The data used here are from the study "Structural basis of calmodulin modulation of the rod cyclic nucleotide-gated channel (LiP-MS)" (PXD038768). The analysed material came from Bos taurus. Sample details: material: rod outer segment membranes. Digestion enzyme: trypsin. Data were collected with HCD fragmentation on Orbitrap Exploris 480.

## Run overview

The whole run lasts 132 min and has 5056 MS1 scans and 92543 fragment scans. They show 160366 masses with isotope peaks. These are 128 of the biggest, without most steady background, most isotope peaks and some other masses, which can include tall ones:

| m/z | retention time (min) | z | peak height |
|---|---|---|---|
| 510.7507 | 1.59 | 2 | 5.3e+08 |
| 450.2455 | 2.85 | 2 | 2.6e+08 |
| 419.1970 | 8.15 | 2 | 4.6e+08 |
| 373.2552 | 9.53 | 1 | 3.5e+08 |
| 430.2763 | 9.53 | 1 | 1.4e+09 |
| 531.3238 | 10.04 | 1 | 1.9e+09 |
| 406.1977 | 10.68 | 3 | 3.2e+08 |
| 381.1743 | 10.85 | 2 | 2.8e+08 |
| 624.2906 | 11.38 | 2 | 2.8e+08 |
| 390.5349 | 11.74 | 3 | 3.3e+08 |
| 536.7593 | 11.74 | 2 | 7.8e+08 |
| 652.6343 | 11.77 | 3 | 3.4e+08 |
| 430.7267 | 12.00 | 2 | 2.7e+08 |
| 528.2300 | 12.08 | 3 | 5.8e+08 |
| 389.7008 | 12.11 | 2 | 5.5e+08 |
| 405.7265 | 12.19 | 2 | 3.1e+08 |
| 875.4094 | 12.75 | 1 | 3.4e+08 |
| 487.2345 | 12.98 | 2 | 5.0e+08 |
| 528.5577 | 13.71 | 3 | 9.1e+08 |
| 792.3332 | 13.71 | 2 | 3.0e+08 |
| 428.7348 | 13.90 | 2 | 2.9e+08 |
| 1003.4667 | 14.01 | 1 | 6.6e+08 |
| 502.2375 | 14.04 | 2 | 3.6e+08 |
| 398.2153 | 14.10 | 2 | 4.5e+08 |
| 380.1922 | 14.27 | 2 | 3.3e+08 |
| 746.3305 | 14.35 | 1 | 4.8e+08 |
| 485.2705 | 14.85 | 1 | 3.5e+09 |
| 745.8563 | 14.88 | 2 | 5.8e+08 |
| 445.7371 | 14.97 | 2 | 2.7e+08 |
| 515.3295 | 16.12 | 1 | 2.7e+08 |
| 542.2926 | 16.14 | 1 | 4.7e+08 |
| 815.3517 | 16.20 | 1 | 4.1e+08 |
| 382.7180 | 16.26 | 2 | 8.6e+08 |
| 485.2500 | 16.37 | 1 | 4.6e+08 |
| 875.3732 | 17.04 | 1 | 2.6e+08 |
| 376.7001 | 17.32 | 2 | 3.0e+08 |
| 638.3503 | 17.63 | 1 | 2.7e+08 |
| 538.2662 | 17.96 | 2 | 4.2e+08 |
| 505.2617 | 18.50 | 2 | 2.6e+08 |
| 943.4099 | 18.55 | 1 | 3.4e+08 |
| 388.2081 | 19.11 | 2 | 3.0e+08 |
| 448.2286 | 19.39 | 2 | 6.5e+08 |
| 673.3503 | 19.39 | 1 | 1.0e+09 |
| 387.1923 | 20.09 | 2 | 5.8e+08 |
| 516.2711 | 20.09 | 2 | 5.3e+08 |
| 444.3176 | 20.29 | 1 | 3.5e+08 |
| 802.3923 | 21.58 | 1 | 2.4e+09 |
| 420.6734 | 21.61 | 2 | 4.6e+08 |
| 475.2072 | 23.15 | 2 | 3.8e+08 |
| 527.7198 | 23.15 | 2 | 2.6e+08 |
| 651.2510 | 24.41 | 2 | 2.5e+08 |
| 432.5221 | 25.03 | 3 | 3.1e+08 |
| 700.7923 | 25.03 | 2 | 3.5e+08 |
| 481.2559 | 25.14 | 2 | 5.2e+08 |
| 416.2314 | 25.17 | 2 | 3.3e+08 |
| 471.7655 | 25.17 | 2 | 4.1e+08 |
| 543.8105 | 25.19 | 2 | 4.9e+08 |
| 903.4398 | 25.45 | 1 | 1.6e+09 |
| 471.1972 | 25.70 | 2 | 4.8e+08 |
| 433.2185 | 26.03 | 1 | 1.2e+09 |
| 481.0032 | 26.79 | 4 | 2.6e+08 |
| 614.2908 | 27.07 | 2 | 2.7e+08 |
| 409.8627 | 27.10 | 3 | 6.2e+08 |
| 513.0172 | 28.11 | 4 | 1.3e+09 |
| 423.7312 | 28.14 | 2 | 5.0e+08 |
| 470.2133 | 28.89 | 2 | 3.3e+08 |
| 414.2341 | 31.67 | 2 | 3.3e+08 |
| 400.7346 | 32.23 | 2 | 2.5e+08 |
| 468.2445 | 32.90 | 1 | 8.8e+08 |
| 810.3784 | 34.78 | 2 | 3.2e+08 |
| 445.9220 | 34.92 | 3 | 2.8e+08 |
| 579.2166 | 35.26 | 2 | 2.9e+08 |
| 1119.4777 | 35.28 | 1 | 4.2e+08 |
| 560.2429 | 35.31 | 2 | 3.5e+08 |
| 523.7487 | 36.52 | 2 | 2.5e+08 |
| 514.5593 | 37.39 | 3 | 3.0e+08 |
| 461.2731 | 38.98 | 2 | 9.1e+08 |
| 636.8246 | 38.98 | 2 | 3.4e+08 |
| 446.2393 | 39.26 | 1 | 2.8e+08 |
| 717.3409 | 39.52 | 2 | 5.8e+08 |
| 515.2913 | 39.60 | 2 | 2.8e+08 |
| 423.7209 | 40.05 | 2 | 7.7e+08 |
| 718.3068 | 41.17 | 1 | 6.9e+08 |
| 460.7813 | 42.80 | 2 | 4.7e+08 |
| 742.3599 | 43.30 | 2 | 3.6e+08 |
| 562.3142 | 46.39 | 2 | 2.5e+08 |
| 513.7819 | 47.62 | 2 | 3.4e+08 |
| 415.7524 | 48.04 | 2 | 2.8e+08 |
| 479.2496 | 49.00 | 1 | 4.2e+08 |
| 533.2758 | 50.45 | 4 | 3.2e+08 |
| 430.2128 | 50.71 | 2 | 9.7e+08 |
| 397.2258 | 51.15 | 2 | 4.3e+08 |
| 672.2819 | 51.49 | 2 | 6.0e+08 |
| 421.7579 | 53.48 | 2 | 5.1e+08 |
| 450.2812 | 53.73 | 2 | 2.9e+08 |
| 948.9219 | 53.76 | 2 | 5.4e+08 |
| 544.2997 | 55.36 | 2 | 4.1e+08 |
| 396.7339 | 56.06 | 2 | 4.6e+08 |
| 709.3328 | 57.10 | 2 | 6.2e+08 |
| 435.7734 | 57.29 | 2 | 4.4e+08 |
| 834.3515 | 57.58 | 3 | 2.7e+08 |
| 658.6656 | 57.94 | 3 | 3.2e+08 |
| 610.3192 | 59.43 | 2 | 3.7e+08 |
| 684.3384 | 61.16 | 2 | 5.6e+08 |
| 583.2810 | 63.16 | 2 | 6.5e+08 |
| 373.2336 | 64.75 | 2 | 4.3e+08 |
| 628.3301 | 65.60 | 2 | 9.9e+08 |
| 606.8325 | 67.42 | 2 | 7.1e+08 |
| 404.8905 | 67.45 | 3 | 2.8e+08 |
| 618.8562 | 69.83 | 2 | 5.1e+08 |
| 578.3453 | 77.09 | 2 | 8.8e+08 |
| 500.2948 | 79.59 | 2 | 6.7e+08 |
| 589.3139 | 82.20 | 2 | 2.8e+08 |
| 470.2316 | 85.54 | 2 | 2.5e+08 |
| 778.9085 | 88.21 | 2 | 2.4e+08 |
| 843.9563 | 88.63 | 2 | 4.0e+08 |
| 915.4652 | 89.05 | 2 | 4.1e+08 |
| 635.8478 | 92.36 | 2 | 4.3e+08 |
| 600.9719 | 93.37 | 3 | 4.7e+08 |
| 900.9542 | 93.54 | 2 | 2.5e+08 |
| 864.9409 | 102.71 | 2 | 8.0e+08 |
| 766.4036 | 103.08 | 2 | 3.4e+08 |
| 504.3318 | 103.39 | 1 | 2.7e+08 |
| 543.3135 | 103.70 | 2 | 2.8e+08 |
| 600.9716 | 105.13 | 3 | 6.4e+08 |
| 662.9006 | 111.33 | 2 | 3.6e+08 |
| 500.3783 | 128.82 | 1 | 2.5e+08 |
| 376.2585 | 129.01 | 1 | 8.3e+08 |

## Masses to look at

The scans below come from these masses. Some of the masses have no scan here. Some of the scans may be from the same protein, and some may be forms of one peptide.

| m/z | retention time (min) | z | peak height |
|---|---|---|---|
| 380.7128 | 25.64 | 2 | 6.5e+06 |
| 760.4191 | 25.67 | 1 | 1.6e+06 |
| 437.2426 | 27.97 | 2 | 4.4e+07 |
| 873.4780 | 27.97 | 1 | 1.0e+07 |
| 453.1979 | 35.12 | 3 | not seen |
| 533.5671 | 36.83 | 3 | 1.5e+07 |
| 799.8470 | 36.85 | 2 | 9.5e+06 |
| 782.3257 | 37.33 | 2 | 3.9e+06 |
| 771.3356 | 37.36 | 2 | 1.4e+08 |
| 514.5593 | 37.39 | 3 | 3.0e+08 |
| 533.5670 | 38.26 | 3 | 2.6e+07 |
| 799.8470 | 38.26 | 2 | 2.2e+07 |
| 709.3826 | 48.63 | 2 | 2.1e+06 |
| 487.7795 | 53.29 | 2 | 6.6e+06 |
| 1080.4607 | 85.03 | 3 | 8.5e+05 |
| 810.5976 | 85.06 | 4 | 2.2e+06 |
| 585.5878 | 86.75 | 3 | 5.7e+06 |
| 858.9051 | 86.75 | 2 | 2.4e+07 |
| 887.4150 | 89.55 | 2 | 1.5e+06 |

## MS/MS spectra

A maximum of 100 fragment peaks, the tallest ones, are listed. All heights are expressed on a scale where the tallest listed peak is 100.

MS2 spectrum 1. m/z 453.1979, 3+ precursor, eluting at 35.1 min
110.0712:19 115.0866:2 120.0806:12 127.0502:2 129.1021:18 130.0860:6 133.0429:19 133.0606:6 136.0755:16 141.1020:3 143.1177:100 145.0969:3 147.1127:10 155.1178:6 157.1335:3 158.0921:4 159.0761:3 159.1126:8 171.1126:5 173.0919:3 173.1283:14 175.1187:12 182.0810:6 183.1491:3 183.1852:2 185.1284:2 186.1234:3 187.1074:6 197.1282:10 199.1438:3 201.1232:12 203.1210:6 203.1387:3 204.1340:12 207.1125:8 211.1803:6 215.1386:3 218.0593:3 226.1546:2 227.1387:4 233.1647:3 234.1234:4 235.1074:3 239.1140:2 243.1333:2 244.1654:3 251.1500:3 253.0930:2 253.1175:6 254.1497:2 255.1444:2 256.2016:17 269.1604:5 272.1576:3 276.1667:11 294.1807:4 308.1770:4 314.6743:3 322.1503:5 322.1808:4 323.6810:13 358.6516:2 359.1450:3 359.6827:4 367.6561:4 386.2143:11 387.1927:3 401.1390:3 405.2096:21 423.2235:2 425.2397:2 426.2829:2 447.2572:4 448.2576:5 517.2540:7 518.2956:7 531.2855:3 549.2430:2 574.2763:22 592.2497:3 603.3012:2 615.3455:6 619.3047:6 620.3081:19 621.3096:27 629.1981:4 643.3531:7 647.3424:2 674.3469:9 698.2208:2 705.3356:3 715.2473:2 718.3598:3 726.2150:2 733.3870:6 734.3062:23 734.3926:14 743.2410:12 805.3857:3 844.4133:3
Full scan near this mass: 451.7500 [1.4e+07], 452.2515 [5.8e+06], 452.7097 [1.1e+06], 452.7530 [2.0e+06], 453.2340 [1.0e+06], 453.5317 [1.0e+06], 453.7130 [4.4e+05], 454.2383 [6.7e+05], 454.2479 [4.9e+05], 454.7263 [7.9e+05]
Putative peptide: DC(cam)THDNPLETR (0.90)
Source protein: Sodium/potassium-transporting ATPase subunit alpha (ATP1A3, A0A3Q1N346)
Peak assignments:
imm. H 110.0712
imm. C(cam) 133.0429
y1-NH3 158.0921
y1 175.1187
y2 276.1667
y5(2+) 308.1770
y3 405.2096
y4 518.2956
y5 615.3455
b5 629.1981
a6 715.2473
b6-NH3 726.2150
b6 743.2410
y7 844.4133

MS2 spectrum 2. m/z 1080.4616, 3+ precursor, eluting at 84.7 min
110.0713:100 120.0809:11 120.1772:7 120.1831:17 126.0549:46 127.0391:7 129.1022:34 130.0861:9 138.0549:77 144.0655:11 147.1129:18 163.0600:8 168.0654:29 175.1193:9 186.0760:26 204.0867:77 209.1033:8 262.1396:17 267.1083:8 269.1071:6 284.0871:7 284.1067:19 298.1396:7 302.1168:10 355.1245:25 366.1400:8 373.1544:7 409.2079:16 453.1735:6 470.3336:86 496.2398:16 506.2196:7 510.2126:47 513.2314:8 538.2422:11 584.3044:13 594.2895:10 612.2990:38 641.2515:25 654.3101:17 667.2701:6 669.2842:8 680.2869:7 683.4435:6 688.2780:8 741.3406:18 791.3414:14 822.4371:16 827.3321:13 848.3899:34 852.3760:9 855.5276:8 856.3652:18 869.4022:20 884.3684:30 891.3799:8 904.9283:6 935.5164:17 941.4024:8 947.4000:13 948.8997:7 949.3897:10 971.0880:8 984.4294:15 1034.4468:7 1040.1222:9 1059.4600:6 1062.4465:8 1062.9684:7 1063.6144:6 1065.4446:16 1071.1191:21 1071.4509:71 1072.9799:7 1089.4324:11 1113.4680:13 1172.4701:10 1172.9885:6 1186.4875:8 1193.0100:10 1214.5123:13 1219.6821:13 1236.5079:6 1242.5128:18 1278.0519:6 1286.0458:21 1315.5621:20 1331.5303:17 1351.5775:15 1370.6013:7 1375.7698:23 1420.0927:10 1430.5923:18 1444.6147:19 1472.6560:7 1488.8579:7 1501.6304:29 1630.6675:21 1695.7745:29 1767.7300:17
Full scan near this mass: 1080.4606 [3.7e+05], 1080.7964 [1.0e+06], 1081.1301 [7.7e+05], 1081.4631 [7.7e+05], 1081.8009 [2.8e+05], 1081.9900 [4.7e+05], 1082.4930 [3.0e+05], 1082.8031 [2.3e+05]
Putative peptide: M(ox)T(-h2o)VAHMWFDNQIHEADTTEDQSGTSFDK (0.80)
Source protein: Sodium/potassium-transporting ATPase subunit alpha (ATP1A3, A0A3Q1N346), if the peptide is right
Peak assignments:
imm. H 110.0713
imm. F 120.0809
y1-H2O 129.1022
y1-NH3 130.0861
y1 147.1129
y2 262.1396
y3 409.2079
int. HEAD 453.1735
y4 496.2398
b5 538.2422
y6 654.3101
b6 669.2842
b11(2+) 680.2869
y7 741.3406
y8-NH3 852.3760
y8 869.4022
y16(2+) 884.3684
y9 984.4294
y10 1113.4680
y21(2+) 1193.0100
y11 1214.5123
y22(2+) 1286.0458
y12 1315.5621
y23(2+) 1351.5775
y24(2+) 1420.0927
y13 1430.5923
b12 1472.6560
y14 1501.6304
y15 1630.6675
y16 1767.7300

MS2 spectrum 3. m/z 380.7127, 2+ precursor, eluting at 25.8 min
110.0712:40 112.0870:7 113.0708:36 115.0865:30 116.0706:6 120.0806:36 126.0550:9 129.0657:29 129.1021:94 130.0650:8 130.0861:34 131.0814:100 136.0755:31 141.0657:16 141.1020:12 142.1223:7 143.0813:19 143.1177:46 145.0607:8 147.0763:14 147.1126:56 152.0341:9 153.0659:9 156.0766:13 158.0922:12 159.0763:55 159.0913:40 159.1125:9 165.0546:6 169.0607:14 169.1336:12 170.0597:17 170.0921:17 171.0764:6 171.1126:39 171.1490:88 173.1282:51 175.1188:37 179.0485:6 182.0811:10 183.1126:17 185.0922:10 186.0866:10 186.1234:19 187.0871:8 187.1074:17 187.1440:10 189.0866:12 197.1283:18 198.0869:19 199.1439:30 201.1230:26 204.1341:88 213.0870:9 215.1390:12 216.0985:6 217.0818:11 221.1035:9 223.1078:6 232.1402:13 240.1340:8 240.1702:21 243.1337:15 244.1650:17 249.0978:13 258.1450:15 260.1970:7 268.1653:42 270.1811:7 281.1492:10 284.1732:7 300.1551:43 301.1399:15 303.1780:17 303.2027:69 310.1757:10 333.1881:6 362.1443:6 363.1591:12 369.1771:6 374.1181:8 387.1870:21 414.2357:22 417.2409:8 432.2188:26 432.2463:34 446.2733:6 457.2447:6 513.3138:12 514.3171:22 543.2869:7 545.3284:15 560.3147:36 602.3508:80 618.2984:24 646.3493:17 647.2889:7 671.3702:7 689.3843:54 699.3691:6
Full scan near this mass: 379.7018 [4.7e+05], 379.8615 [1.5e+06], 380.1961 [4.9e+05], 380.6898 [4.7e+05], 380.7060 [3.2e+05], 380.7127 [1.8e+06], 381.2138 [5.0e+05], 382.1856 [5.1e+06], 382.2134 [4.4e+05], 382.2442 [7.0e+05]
Putative peptide: ASGLEVGK (0.99)
Source protein: Sodium/potassium-transporting ATPase subunit alpha (ATP1A3, A0A3Q1N346)
Peak assignments:
y1-H2O 129.1021
y1-NH3 130.0861
a2 131.0814
b2-H2O 141.0657
y1 147.1126
b2 159.0763
y2-H2O 186.1234
y2-NH3 187.1074
b3-H2O 198.0869
y2 204.1341
b3 216.0985
int. SGL-H2O 240.1340
int. SGL 258.1450
int. GLE 300.1551
y3 303.2027
int. SGLE 387.1870
y4-H2O 414.2357
y4 432.2463
y5 545.3284
y6 602.3508
y7-H2O 671.3702
y7 689.3843

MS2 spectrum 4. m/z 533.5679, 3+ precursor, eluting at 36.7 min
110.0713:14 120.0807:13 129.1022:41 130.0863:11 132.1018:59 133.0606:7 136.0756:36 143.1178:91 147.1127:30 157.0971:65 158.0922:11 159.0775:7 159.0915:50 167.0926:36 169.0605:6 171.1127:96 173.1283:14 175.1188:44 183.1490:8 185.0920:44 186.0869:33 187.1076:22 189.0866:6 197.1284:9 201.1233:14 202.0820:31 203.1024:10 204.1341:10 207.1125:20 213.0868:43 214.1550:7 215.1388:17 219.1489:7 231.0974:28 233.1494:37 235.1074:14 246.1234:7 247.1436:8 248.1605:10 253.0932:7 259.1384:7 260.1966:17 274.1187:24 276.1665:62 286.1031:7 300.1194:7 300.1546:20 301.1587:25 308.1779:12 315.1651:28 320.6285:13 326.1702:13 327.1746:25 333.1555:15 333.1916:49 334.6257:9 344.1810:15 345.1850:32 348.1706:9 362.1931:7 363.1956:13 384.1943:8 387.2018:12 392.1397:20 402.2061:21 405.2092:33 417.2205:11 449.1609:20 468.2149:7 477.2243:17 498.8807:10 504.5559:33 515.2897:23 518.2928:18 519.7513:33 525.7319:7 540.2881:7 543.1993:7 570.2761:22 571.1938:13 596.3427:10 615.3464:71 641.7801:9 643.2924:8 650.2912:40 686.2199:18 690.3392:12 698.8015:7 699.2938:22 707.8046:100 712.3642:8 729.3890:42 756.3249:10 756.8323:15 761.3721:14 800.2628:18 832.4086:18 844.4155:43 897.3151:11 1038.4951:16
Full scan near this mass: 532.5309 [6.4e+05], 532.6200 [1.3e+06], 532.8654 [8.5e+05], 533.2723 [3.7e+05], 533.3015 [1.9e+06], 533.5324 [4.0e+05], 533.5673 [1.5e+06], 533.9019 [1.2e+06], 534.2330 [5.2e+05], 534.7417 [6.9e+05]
Compared with scan 1, the neutral mass is about 241.11 Da heavier. The peaks in common include scan 1's y1, y2, y3, y4, y5, y5(2+) and y7.
Putative peptide: SPDC(cam)TH(cam)DNPLETR (0.90)
Source protein: Sodium/potassium-transporting ATPase subunit alpha (ATP1A3, A0A3Q1N346)
Peak assignments:
imm. H 110.0713
a2 157.0971
y1-NH3 158.0922
y1 175.1188
b2 185.0920
y2-NH3 259.1384
y2 276.1665
b3 300.1194
y5(2+) 308.1779
int. LET-H2O 326.1702
int. LET 344.1810
y3-H2O 387.2018
y3 405.2092
y12(3+) 504.5559
y4 518.2928
y8(2+) 519.7513
y9(2+) 570.2761
int. DC(cam)TH(cam) 571.1938
y5 615.3464
y10-NH3(2+) 641.7801
y10(2+) 650.2912
y11-H2O(2+) 698.8015
y11-NH3(2+) 699.2938
y11(2+) 707.8046
y6-NH3 712.3642
y6 729.3890
y12(2+) 756.3249
y12(2+) 13C 756.8323
y7 844.4155
y8 1038.4951

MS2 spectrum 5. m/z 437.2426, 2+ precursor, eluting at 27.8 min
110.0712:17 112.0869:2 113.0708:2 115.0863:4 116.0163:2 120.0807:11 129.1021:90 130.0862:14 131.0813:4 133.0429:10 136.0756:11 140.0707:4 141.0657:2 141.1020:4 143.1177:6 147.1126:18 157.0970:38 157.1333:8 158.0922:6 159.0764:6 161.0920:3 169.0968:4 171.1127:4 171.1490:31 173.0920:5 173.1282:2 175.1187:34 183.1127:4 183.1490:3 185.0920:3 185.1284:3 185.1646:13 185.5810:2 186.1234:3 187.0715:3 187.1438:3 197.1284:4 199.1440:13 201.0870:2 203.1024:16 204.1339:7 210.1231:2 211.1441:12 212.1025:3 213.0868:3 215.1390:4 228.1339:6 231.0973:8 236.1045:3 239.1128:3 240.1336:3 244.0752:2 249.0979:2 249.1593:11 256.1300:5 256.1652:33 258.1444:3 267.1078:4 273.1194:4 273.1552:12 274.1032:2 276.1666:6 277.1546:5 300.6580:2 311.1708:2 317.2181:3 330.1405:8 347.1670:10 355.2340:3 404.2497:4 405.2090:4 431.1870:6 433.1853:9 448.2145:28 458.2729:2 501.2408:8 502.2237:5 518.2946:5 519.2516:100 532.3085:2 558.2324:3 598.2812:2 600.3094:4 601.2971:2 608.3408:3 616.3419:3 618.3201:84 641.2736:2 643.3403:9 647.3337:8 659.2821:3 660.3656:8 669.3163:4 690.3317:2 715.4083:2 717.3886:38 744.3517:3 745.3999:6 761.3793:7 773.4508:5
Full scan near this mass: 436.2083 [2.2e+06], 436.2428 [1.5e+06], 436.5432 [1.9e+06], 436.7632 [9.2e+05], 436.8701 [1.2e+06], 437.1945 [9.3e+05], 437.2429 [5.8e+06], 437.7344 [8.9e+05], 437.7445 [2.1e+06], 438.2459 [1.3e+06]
Putative peptide: GVVVATGDR (0.99)
Source protein: Sodium/potassium-transporting ATPase subunit alpha (ATP1A3, A0A3Q1N346)
Peak assignments:
imm. R-NH3 112.0869
a2 129.1021
int. TG-CO 131.0813
int. TG-H2O 141.0657
int. VA-CO 143.1177
b2 157.0970
y1-NH3 158.0922
int. TG 159.0764
int. VA 171.1127
int. VV-CO 171.1490
int. AT 173.0920
y1 175.1187
int. VV 199.1440
b3 256.1652
y2-NH3 273.1194
int. TGD 274.1032
y6-H2O(2+) 300.6580
y3-NH3 330.1405
y3 347.1670
b4 355.2340
y4-NH3 431.1870
y4 448.2145
y5-H2O 501.2408
y5-NH3 502.2237
y5 519.2516
y6-H2O 600.3094
y6-NH3 601.2971
y6 618.3201
y7 717.3886

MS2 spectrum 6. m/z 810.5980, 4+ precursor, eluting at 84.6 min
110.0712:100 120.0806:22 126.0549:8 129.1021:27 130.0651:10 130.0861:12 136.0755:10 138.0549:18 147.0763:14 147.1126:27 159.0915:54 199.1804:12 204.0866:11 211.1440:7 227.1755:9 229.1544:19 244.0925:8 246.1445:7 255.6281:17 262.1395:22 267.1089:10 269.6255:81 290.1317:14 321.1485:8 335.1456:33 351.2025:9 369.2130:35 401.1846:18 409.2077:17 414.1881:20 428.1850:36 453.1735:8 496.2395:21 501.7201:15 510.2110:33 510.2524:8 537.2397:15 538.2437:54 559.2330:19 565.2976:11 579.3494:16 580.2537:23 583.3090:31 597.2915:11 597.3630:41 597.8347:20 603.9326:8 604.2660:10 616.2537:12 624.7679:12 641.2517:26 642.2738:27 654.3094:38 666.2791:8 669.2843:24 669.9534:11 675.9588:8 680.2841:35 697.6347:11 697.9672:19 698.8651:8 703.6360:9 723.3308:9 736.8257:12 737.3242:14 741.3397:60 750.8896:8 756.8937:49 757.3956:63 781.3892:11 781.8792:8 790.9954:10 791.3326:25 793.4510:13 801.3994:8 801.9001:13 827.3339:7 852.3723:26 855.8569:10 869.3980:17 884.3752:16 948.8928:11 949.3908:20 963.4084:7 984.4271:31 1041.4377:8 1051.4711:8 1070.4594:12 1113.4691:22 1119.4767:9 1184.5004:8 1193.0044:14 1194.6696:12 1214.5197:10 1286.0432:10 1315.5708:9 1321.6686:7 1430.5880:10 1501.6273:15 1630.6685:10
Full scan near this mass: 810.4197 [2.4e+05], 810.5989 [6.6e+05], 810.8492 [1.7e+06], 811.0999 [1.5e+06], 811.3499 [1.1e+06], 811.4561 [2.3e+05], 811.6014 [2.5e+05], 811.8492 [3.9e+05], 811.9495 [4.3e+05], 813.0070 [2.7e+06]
Putative peptide: M(ox)T(-h2o)VAHMWFDNQIHEADTTEDQSGTSFDK (0.85)
Source protein: Sodium/potassium-transporting ATPase subunit alpha (ATP1A3, A0A3Q1N346)
Peak assignments:
imm. H 110.0712
imm. F 120.0806
y1-H2O 129.1021
y1-NH3 130.0861
y1 147.1126
imm. W 159.0915
int. DQ 244.0925
y2 262.1395
int. HE 267.1089
b5(2+) 269.6255
b6(2+) 335.1456
b4 401.1846
y3 409.2077
b7(2+) 428.1850
int. HEAD 453.1735
y4 496.2395
b8(2+) 501.7201
a5 510.2524
b13(3+) 537.2397
b5 538.2437
b9(2+) 559.2330
b14(3+) 580.2537
y5 597.2915
b15(3+) 603.9326
b15(3+) 13C 604.2660
b10(2+) 616.2537
b16(3+) 642.2738
y6 654.3094
b6 669.2843
b17(3+) 675.9588
b11(2+) 680.2841
y7-H2O 723.3308
b12(2+) 736.8257
b12(2+) 13C 737.3242
y7 741.3397
b20(3+) 790.9954
b20(3+) 13C 791.3326
y8-NH3 852.3723
y8 869.3980
y16(2+) 884.3752
y9 984.4271
y10 1113.4691
y20(2+) 1119.4767
y21-NH3(2+) 1184.5004
y21(2+) 1193.0044
y11 1214.5197
y22(2+) 1286.0432
y12 1315.5708
y13 1430.5880
y14 1501.6273
y15 1630.6685

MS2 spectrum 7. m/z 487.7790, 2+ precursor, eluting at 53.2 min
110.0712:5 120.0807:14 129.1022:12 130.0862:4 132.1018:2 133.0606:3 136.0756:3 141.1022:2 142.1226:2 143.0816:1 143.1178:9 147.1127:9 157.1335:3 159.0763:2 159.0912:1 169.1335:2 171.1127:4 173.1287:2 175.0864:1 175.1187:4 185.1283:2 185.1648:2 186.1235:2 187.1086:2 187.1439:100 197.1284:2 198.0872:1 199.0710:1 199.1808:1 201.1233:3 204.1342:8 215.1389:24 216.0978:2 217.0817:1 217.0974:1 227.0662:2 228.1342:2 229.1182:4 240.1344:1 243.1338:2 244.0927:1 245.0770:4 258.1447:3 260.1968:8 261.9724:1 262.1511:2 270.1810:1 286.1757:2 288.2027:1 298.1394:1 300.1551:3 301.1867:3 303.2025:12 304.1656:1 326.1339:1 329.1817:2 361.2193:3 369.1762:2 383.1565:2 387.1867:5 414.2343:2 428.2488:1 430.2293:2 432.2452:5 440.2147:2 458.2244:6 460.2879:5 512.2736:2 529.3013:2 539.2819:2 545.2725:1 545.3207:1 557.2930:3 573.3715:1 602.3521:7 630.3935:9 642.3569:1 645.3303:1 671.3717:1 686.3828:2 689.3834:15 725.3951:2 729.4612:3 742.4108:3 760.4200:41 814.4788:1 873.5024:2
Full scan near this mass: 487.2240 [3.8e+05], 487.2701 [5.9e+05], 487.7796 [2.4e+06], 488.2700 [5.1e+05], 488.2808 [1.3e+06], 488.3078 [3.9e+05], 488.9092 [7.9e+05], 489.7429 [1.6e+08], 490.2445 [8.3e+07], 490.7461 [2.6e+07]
Relative to scan 3, the neutral mass is about 214.13 Da heavier. The peaks in common include scan 3's y1, y2, y3, y4, y6 and y7. Shifted by that mass: that scan's b3 to 430.2293 (b5 here).
Putative peptide: TLASGLEVGK (0.99)
Source protein: Sodium/potassium-transporting ATPase subunit alpha (ATP1A3, A0A3Q1N346)
Peak assignments:
y1-H2O 129.1022
y1-NH3 130.0862
int. GL-CO 143.1178
y1 147.1127
int. LA-CO 157.1335
int. AS 159.0763
int. GL 171.1127
int. LA 185.1283
y2-H2O 186.1235
y2-NH3 187.1086
a2 187.1439
b2-H2O 197.1284
int. ASG-H2O 198.0872
int. EV-CO 201.1233
y2 204.1342
b2 215.1389
int. ASG 216.0978
int. EV 229.1182
int. SGL-H2O 240.1344
int. LE 243.1338
int. SGL 258.1447
b3 286.1757
int. GLE 300.1551
y3 303.2025
int. LASG 329.1817
int. SGLE 387.1867
y4-H2O 414.2343
y9-H2O(2+) 428.2488
b5 430.2293
y4 432.2452
y6 602.3521
y7-H2O 671.3717
y7 689.3834
y8-H2O 742.4108
y8 760.4200
y9 873.5024

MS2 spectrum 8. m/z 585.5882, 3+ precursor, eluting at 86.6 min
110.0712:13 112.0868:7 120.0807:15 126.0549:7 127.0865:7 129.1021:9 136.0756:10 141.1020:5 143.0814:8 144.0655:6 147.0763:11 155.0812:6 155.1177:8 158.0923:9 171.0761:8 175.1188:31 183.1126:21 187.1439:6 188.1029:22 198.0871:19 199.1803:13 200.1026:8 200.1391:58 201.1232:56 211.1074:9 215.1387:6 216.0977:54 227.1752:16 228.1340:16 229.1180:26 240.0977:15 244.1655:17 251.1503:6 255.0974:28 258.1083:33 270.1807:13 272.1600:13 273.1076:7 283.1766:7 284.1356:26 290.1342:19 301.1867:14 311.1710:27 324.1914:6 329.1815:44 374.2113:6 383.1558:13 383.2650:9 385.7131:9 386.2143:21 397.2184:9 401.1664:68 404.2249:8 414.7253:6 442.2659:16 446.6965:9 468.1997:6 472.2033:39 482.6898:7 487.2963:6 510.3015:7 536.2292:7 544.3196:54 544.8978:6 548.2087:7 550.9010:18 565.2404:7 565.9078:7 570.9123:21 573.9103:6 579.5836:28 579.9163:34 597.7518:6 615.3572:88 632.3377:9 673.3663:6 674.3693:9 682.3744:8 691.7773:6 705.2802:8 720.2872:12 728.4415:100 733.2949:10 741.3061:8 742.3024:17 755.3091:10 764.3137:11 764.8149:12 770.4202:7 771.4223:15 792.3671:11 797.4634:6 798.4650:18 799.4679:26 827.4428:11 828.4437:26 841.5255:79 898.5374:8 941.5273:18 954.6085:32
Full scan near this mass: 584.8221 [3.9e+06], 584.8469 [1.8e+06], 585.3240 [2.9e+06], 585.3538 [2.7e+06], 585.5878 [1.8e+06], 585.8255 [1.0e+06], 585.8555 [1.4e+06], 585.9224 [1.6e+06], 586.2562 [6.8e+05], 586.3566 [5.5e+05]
Putative peptide: unassigned

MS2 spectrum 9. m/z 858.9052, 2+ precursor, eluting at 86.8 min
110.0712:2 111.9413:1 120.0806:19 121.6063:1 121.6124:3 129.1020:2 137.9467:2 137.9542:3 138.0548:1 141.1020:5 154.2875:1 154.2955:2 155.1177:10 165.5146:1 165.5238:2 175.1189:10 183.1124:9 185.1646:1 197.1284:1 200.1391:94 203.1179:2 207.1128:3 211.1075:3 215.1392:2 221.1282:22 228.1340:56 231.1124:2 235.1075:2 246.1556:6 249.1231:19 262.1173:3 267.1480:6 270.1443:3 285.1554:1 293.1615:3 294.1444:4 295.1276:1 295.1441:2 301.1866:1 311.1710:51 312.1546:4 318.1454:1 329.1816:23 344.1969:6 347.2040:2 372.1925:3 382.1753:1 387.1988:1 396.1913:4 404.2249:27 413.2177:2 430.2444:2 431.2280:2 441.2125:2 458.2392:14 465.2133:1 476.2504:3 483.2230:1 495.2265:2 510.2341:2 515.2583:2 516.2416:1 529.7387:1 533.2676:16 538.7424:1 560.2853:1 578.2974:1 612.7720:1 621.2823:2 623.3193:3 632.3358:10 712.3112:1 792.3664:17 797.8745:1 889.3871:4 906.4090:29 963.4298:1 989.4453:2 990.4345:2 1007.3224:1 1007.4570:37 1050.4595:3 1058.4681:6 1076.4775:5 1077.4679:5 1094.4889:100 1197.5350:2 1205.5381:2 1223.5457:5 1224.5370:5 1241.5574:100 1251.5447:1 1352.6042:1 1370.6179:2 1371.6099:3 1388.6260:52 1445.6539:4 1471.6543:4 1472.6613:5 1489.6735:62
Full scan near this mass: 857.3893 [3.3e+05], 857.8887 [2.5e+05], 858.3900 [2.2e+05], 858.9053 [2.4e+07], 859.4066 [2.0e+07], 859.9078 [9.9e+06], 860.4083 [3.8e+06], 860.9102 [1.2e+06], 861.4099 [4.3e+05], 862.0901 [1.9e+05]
Putative peptide: NITFFSTNC(cam)VEGTAR (0.99)
Source protein: Sodium/potassium-transporting ATPase subunit alpha (ATP1A3, A0A3Q1N346)
Peak assignments:
imm. F 120.0806
y1 175.1189
int. IT-H2O 197.1284
a2 200.1391
int. FS-CO 207.1128
b2-NH3 211.1075
int. IT 215.1392
int. TF-CO 221.1282
b2 228.1340
int. TF-H2O 231.1124
int. FS 235.1075
y2 246.1556
int. TF 249.1231
int. FF-CO 267.1480
int. FF 295.1441
a3 301.1866
b3-H2O 311.1710
b3-NH3 312.1546
b3 329.1816
y3 347.2040
int. FFS 382.1753
y4-NH3 387.1988
int. TFF 396.1913
y4 404.2249
b4-H2O 458.2392
b4 476.2504
int. TFFS 483.2230
y9-H2O(2+) 495.2265
y5-H2O 515.2583
y5-NH3 516.2416
y5 533.2676
y10-H2O(2+) 538.7424
y11-NH3(2+) 612.7720
y11(2+) 621.2823
b5 623.3193
y6 632.3358
y7 792.3664
y8-NH3 889.3871
y8 906.4090
y9-H2O 989.4453
y9-NH3 990.4345
y9 1007.4570
y10-H2O 1076.4775
y10-NH3 1077.4679
y10 1094.4889
y11-H2O 1223.5457
y11-NH3 1224.5370
y11 1241.5574
b12-H2O 1352.6042
y12-NH3 1371.6099
y12 1388.6260
b13 1471.6543
b13 13C 1472.6613
y13 1489.6735

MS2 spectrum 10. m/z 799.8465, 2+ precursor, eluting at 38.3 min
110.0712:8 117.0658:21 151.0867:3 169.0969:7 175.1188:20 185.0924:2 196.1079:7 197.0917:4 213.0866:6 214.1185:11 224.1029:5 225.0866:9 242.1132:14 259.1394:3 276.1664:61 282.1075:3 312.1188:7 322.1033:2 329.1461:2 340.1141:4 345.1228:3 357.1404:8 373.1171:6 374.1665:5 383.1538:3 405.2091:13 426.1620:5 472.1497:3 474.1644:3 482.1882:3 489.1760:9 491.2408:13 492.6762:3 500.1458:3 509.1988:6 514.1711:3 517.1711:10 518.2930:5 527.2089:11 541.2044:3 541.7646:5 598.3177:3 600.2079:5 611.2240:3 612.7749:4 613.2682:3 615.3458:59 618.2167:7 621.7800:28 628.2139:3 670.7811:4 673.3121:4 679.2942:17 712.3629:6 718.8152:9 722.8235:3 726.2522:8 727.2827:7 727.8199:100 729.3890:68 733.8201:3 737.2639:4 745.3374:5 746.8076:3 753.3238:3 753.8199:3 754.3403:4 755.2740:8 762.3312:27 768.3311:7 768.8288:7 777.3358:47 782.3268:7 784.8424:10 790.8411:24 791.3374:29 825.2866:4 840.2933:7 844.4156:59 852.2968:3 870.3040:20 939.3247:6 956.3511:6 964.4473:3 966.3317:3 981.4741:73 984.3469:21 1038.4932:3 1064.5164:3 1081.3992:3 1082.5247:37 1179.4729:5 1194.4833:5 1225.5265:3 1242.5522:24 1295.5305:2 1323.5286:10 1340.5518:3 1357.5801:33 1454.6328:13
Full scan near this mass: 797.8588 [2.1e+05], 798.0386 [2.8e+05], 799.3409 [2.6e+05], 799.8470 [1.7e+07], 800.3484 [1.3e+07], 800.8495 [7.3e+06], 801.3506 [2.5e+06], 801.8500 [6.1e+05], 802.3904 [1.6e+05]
Same neutral mass as scan 4, in a different charge state, but 2 min later. A modification may sit on another residue here, which would move the fragments between the two sites. The peaks in common include that scan's y1, y2, y3, y4, y5, y6 and y7.
Putative peptide: (cam)-SPDC(cam)THDNPLETR (0.85)
Source protein: Sodium/potassium-transporting ATPase subunit alpha (ATP1A3, A0A3Q1N346)
Peak assignments:
imm. H 110.0712
a1 117.0658
y1 175.1188
int. PD-CO 185.0924
int. PD 213.0866
a2 214.1185
b2-H2O 224.1029
b2 242.1132
y2-NH3 259.1394
y2 276.1664
a3 329.1461
b3 357.1404
int. PDC(cam) 373.1171
y3 405.2091
int. PDC(cam)T 474.1644
a4 489.1760
y8(2+) 491.2408
b8(2+) 492.6762
int. DC(cam)TH 514.1711
b4 517.1711
y4 518.2930
b9(2+) 541.2044
y9(2+) 541.7646
y5-NH3 598.3177
b5-H2O 600.2079
int. PDC(cam)TH 611.2240
y10-H2O(2+) 612.7749
y10-NH3(2+) 613.2682
y5 615.3458
b5 618.2167
y10(2+) 621.7800
y11-NH3(2+) 670.7811
y11(2+) 679.2942
y6-NH3 712.3629
y12-H2O(2+) 718.8152
int. PDC(cam)THD 726.2522
a6 727.2827
y12(2+) 727.8199
y6 729.3890
b6-H2O 737.2639
b6 755.2740
p-H2O(2+) 790.8411
p-NH3(2+) 791.3374
y7 844.4156
b7-H2O 852.2968
b7 870.3040
a8 956.3511
y8-NH3 964.4473
b8-H2O 966.3317
y8 981.4741
b8 984.3469
y9-H2O 1064.5164
b9 1081.3992
y9 1082.5247
b10 1194.4833
y10-NH3 1225.5265
y10 1242.5522
a11 1295.5305
b11 1323.5286
y11-NH3 1340.5518
y11 1357.5801
y12 1454.6328

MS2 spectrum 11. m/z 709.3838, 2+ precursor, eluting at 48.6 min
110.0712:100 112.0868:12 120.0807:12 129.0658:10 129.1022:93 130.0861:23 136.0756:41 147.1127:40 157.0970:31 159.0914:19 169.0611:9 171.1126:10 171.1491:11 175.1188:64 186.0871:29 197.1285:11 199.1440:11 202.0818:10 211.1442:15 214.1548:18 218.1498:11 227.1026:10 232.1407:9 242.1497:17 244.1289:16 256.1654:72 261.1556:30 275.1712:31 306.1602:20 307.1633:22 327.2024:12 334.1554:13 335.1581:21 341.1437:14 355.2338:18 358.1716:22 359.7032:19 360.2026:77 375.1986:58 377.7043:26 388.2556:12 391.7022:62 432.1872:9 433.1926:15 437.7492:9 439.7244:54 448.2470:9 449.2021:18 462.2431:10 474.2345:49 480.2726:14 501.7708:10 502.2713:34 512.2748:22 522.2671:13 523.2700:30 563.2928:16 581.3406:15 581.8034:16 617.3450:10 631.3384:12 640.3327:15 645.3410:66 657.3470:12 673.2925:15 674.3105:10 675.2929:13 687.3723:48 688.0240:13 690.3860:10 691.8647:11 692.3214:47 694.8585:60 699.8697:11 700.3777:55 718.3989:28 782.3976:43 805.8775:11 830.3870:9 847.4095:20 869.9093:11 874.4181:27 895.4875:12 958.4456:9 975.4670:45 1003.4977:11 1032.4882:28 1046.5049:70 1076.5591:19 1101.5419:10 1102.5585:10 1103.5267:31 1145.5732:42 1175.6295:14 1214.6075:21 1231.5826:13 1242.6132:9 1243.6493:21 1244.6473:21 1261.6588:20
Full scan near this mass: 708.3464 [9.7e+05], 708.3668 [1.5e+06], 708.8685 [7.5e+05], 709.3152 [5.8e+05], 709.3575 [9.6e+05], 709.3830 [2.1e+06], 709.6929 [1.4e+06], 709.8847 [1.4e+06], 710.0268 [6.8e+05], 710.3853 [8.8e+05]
Against scan 5, the neutral mass is about 544.28 Da heavier. Recurring here: that scan's b2, b3, b4 and y1. Shifted by that mass: scan 5's y7 to 1261.6588 (y12 here).
Putative peptide: GVVVATGDRTVMGR (0.99)
Source protein: Sodium/potassium-transporting ATPase subunit alpha (ATP1A3, A0A3Q1N346)
Peak assignments:
imm. R-NH3 112.0868
a2 129.1022
b2 157.0970
y1 175.1188
y2 232.1407
b3 256.1654
b4 355.2338
y4 462.2431
y10-H2O(2+) 523.2700
y5 563.2928
y11(2+) 581.8034
y12(2+) 631.3384
p-H2O(2+) 700.3777
y8-NH3 874.4181
y9-NH3 975.4670
y10-NH3 1046.5049
y11-NH3 1145.5732
b13 1243.6493
y12-NH3 1244.6473
y12 1261.6588

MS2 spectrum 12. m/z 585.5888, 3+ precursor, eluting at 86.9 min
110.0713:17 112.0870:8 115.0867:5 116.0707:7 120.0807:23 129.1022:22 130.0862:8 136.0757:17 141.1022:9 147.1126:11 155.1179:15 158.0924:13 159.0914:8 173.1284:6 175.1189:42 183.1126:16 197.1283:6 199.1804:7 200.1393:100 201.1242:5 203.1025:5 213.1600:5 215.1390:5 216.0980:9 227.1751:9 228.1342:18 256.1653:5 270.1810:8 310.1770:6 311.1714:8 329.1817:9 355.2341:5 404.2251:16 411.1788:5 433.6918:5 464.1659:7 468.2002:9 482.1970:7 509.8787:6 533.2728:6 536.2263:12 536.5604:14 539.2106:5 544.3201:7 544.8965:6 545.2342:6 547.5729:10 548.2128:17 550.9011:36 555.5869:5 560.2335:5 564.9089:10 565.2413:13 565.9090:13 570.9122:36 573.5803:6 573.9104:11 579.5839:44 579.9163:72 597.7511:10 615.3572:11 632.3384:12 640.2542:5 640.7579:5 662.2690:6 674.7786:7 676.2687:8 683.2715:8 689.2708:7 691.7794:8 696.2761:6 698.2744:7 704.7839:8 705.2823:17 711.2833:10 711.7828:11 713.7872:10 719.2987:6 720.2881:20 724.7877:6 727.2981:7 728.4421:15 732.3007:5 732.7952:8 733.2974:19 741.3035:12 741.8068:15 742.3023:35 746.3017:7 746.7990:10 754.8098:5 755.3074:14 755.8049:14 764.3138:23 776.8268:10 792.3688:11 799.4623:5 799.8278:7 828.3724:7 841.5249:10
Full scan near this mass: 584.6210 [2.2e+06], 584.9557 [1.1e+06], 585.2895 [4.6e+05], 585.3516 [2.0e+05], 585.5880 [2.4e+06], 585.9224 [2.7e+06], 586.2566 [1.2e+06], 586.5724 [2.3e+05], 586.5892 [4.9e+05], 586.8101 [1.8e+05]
Putative peptide: unidentified

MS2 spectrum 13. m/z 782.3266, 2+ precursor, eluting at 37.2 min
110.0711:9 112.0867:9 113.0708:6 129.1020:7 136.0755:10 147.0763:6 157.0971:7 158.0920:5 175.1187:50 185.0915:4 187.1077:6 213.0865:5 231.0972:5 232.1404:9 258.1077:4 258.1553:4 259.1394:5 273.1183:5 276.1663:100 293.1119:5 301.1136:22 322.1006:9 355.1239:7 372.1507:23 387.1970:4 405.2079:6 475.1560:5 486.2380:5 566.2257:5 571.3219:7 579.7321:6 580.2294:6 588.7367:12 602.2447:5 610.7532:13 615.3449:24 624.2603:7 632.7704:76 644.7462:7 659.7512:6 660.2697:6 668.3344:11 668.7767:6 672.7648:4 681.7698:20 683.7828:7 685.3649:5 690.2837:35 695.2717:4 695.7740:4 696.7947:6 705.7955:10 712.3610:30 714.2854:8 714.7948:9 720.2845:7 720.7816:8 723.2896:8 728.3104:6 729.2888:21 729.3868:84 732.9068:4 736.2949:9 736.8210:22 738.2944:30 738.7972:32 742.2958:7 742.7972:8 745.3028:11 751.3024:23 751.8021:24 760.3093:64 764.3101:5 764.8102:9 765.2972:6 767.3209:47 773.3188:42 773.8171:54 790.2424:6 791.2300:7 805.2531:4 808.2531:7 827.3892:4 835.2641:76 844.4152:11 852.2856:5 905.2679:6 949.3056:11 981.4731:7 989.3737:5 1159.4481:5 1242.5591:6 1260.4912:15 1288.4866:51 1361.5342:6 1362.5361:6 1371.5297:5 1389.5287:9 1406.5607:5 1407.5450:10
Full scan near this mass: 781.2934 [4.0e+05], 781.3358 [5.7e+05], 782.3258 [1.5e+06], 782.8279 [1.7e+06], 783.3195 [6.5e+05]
Against scan 10, the neutral mass is about 35.04 Da lighter. The peaks in common include that scan's y1, y2, y3, y5, y6, y7, y8 and y10. Shifted by that mass, divided by the ion's charge: scan 10's b3 to 322.1006, b7 to 835.2641, b8 to 949.3056, b8(2+) to 475.1560, b10 to 1159.4481.
Putative peptide: SPDC(cam)THDNPLETR with a sodium ion in place of a proton (+21.982 Da); the site is not settled (0.90)
Source protein: Sodium/potassium-transporting ATPase subunit alpha (ATP1A3, A0A3Q1N346)
Peak assignments:
imm. H 110.0711
imm. R-NH3 112.0867
a2 157.0971
y1-NH3 158.0920
y1 175.1187
b2 185.0915
int. ET-H2O 213.0865
int. ET 231.0972
y2-H2O 258.1553
y2-NH3 259.1394
y2 276.1663
b3 322.1006
y3-H2O 387.1970
y3 405.2079
b8(2+) 475.1560
b10(2+) 580.2294
y5 615.3449
b11(2+) 644.7462
y11-NH3(2+) 681.7698
y11(2+) 690.2837
b12(2+) 695.2717
b12(2+) 13C 695.7740
y6-NH3 712.3610
y6 729.3868
p-H2O(2+) 773.3188
p-NH3(2+) 773.8171
y7-NH3 827.3892
b7 835.2641
y7 844.4152
b8 949.3056
y8 981.4731
b10 1159.4481
y10 1242.5591
a11 1260.4912
b11 1288.4866
a12 1361.5342
y11-NH3 1362.5361
b12-H2O 1371.5297
b12 1389.5287

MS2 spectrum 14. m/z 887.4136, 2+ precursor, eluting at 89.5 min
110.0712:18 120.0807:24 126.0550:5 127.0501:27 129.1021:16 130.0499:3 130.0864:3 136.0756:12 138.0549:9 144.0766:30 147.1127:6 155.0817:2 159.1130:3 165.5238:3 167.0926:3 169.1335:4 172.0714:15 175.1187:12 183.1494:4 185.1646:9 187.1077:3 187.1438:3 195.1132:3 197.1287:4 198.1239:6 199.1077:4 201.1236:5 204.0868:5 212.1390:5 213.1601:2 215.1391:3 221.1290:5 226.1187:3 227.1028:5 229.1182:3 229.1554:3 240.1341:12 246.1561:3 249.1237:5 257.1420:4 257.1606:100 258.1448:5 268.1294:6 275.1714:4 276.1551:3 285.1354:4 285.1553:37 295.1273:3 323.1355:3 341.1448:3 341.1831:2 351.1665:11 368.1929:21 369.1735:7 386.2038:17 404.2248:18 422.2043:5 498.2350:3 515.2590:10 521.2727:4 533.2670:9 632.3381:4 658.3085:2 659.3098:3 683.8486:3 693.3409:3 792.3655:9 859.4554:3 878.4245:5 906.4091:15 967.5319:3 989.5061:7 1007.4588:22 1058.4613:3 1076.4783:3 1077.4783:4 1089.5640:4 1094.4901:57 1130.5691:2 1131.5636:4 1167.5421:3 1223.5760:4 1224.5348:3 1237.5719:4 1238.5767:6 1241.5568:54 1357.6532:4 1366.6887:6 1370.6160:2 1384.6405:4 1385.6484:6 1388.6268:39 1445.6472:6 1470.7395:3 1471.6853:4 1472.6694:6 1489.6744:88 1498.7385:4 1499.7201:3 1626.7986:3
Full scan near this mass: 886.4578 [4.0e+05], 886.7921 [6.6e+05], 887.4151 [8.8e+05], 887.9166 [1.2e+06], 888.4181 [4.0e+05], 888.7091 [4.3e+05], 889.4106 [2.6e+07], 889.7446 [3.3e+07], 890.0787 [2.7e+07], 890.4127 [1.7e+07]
Relative to scan 9, the neutral mass is about 57.02 Da heavier. The peaks in common include that scan's y4, y6, y7, y8, y9, y10, y12 and y13. Moved by the same mass: that scan's b2 to 285.1553, b3 to 386.2038, b4 to 533.2670.
Putative peptide: (cam)-NITFFSTNC(cam)VEGTAR (0.85)
Source protein: Sodium/potassium-transporting ATPase subunit alpha (ATP1A3, A0A3Q1N346)
Peak assignments:
imm. F 120.0807
a1 144.0766
b1 172.0714
y1 175.1187
int. IT-CO 187.1438
int. IT-H2O 197.1287
int. VE-CO 201.1236
int. IT 215.1391
int. TF-CO 221.1290
int. VE 229.1182
y2 246.1561
int. TF 249.1237
a2 257.1606
b2-NH3 268.1294
b2 285.1553
b3-H2O 368.1929
b3-NH3 369.1735
b3 386.2038
y4 404.2248
b4-H2O 515.2590
b4 533.2670
y6 632.3381
y7 792.3655
y8 906.4091
y9 1007.4588
y10-H2O 1076.4783
y10-H2O 13C 1077.4783
y10 1094.4901
b10-NH3 1224.5348
b10 1241.5568
b11 1370.6160
y12 1388.6268
y13 1489.6744

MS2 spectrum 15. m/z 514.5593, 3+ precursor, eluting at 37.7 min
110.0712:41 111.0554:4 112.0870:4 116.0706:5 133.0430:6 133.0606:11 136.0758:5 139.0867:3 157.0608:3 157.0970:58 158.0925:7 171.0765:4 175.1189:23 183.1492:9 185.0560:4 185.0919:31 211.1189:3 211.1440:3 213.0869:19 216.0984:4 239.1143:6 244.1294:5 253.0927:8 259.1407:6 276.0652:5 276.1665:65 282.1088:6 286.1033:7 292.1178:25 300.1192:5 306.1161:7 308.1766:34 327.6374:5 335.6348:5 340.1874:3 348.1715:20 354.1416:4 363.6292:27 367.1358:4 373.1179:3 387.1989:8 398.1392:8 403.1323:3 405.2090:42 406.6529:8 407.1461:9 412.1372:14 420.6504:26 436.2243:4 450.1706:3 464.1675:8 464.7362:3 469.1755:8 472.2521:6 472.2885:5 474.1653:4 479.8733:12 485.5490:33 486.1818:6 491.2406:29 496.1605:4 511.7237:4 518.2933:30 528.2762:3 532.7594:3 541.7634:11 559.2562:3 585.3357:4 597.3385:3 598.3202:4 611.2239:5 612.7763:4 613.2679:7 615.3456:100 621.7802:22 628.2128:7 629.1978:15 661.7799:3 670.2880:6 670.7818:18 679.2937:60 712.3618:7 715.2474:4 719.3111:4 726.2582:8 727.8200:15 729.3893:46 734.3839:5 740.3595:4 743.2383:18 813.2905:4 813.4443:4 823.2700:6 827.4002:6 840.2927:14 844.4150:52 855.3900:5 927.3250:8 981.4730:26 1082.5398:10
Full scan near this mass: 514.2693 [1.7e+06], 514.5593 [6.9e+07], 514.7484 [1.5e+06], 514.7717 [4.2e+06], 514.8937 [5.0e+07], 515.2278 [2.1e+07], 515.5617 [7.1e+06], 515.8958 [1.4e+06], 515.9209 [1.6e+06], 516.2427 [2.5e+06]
Compared with scan 10, this peptide measures about 57.02 Da lighter. Shared peaks include that scan's y6, y7, y8, y8(2+), y9(2+), y10(2+), y11(2+) and y12(2+). Moved by the same mass, divided by the ion's charge: that scan's b2 to 185.0919, b3 to 300.1192, b7 to 813.2905, b8 to 927.3250, b8(2+) to 464.1675.
Putative peptide: SPDC(cam)THDNPLETR (0.99)
Source protein: Sodium/potassium-transporting ATPase subunit alpha (ATP1A3, A0A3Q1N346)
Peak assignments:
imm. H 110.0712
imm. R-NH3 112.0870
imm. C(cam) 133.0430
a2 157.0970
y1-NH3 158.0925
y1 175.1189
int. PL-CO 183.1492
b2 185.0919
int. TH-CO 211.1189
int. PL 211.1440
int. PD 213.0869
int. TH 239.1143
int. HD 253.0927
y2-NH3 259.1407
int. DC(cam) 276.0652
y2 276.1665
b3-H2O 282.1088
b3 300.1192
y5(2+) 308.1766
int. PLE 340.1874
int. THD 354.1416
int. HDN 367.1358
int. PDC(cam) 373.1179
y3-H2O 387.1989
b7-H2O(2+) 398.1392
y3 405.2090
b7(2+) 407.1461
b8(2+) 464.1675
int. PDC(cam)T 474.1653
y12(3+) 485.5490
y8(2+) 491.2406
y4 518.2933
y9-H2O(2+) 532.7594
y9(2+) 541.7634
y5-H2O 597.3385
y5-NH3 598.3202
int. PDC(cam)TH 611.2239
y10-H2O(2+) 612.7763
y10-NH3(2+) 613.2679
y5 615.3456
y10(2+) 621.7802
y11-H2O(2+) 670.2880
y11-NH3(2+) 670.7818
y11(2+) 679.2937
y6-NH3 712.3618
y12-NH3(2+) 719.3111
y12(2+) 727.8200
y6 729.3893
b7 813.2905
y7 844.4150
b8 927.3250
y8 981.4730

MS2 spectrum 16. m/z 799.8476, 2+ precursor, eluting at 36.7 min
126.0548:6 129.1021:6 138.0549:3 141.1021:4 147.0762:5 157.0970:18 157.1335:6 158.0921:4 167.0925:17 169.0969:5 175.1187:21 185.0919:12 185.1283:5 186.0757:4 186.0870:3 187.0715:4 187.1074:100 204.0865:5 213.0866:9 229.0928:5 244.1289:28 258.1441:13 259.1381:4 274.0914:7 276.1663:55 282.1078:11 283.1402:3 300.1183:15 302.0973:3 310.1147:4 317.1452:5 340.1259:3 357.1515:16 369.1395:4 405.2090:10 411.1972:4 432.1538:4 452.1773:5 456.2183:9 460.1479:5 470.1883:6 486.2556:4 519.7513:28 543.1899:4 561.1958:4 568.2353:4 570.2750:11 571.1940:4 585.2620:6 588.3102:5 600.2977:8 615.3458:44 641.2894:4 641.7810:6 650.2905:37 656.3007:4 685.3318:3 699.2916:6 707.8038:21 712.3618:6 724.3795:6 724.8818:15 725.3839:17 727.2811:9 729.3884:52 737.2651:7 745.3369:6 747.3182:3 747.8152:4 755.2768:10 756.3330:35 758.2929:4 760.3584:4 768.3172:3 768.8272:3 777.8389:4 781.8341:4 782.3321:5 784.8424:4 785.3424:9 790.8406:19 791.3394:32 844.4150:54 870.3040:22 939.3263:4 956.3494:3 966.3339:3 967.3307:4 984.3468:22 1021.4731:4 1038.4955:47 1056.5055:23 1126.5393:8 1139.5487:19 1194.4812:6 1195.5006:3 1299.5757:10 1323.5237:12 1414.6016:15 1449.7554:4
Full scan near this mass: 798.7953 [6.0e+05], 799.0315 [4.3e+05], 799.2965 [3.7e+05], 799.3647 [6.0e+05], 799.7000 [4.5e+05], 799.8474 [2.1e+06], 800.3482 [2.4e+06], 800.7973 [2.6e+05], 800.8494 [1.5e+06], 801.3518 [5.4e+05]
The same neutral mass as scan 4, at another charge and at about the same time. The peaks in common include scan 4's y6, y7, y8, y8(2+), y9(2+), y10(2+), y11(2+) and y12(2+).
Putative peptide: SPDC(cam)TH(cam)DNPLETR (0.90)
Source protein: Sodium/potassium-transporting ATPase subunit alpha (ATP1A3, A0A3Q1N346)
Peak assignments:
a2 157.0970
y1-NH3 158.0921
y1 175.1187
b2 185.0919
int. PD 213.0866
y2-NH3 259.1381
y2 276.1663
b3-H2O 282.1078
b3 300.1183
int. H(cam)D 310.1147
b6-H2O(2+) 369.1395
y3 405.2090
a4 432.1538
b4 460.1479
y8(2+) 519.7513
b5-H2O 543.1899
b5 561.1958
y9(2+) 570.2750
int. DC(cam)TH(cam) 571.1940
y5 615.3458
y10-H2O(2+) 641.2894
y10-NH3(2+) 641.7810
y10(2+) 650.2905
y11-NH3(2+) 699.2916
y11(2+) 707.8038
y6-NH3 712.3618
a6 727.2811
y6 729.3884
b6-H2O 737.2651
y12-H2O(2+) 747.3182
y12-NH3(2+) 747.8152
b6 755.2768
y12(2+) 756.3330
p-H2O(2+) 790.8406
p-NH3(2+) 791.3394
y7 844.4150
b7 870.3040
a8 956.3494
b8-H2O 966.3339
b8 984.3468
y8-NH3 1021.4731
y8 1038.4955
y9 1139.5487
b10 1194.4812
y10 1299.5757
b11 1323.5237
y11 1414.6016

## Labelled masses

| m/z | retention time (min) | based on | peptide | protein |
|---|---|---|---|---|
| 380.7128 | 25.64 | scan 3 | ASGLEVGK | ATP1A3 |
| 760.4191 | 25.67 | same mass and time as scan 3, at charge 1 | ASGLEVGK | ATP1A3 |
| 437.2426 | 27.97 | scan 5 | GVVVATGDR | ATP1A3 |
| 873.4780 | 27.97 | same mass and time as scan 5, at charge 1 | GVVVATGDR | ATP1A3 |
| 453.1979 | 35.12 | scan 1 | DC(cam)THDNPLETR | ATP1A3 |
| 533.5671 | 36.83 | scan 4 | SPDC(cam)TH(cam)DNPLETR | ATP1A3 |
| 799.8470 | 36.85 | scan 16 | SPDC(cam)TH(cam)DNPLETR | ATP1A3 |
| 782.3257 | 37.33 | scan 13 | SPDC(cam)THDNPLETR plus a sodium ion in place of a proton (+21.982 Da), site not determined | ATP1A3 |
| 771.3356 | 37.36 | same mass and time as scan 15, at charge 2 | SPDC(cam)THDNPLETR | ATP1A3 |
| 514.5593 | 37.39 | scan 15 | SPDC(cam)THDNPLETR | ATP1A3 |
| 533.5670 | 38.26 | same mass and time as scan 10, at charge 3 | (cam)-SPDC(cam)THDNPLETR | ATP1A3 |
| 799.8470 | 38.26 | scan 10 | (cam)-SPDC(cam)THDNPLETR | ATP1A3 |
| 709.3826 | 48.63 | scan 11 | GVVVATGDRTVMGR | ATP1A3 |
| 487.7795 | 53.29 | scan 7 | TLASGLEVGK | ATP1A3 |
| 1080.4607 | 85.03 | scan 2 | M(ox)T(-h2o)VAHMWFDNQIHEADTTEDQSGTSFDK (uncertain) | ATP1A3, if the peptide is right |
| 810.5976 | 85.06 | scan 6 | M(ox)T(-h2o)VAHMWFDNQIHEADTTEDQSGTSFDK | ATP1A3 |
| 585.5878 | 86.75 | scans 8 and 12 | no label | - |
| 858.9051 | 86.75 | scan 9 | NITFFSTNC(cam)VEGTAR | ATP1A3 |
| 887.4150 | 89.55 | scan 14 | (cam)-NITFFSTNC(cam)VEGTAR | ATP1A3 |

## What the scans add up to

- Scans 1, 3, 4, 5, 6, 7, 9, 10, 11, 13, 14, 15 and 16: 8 peptides of Sodium/potassium-transporting ATPase subunit alpha (ATP1A3, A0A3Q1N346). These scans cover residues 219-260, 263-272 and 377-404 of its 1014 residues. Scan 2 may belong here too.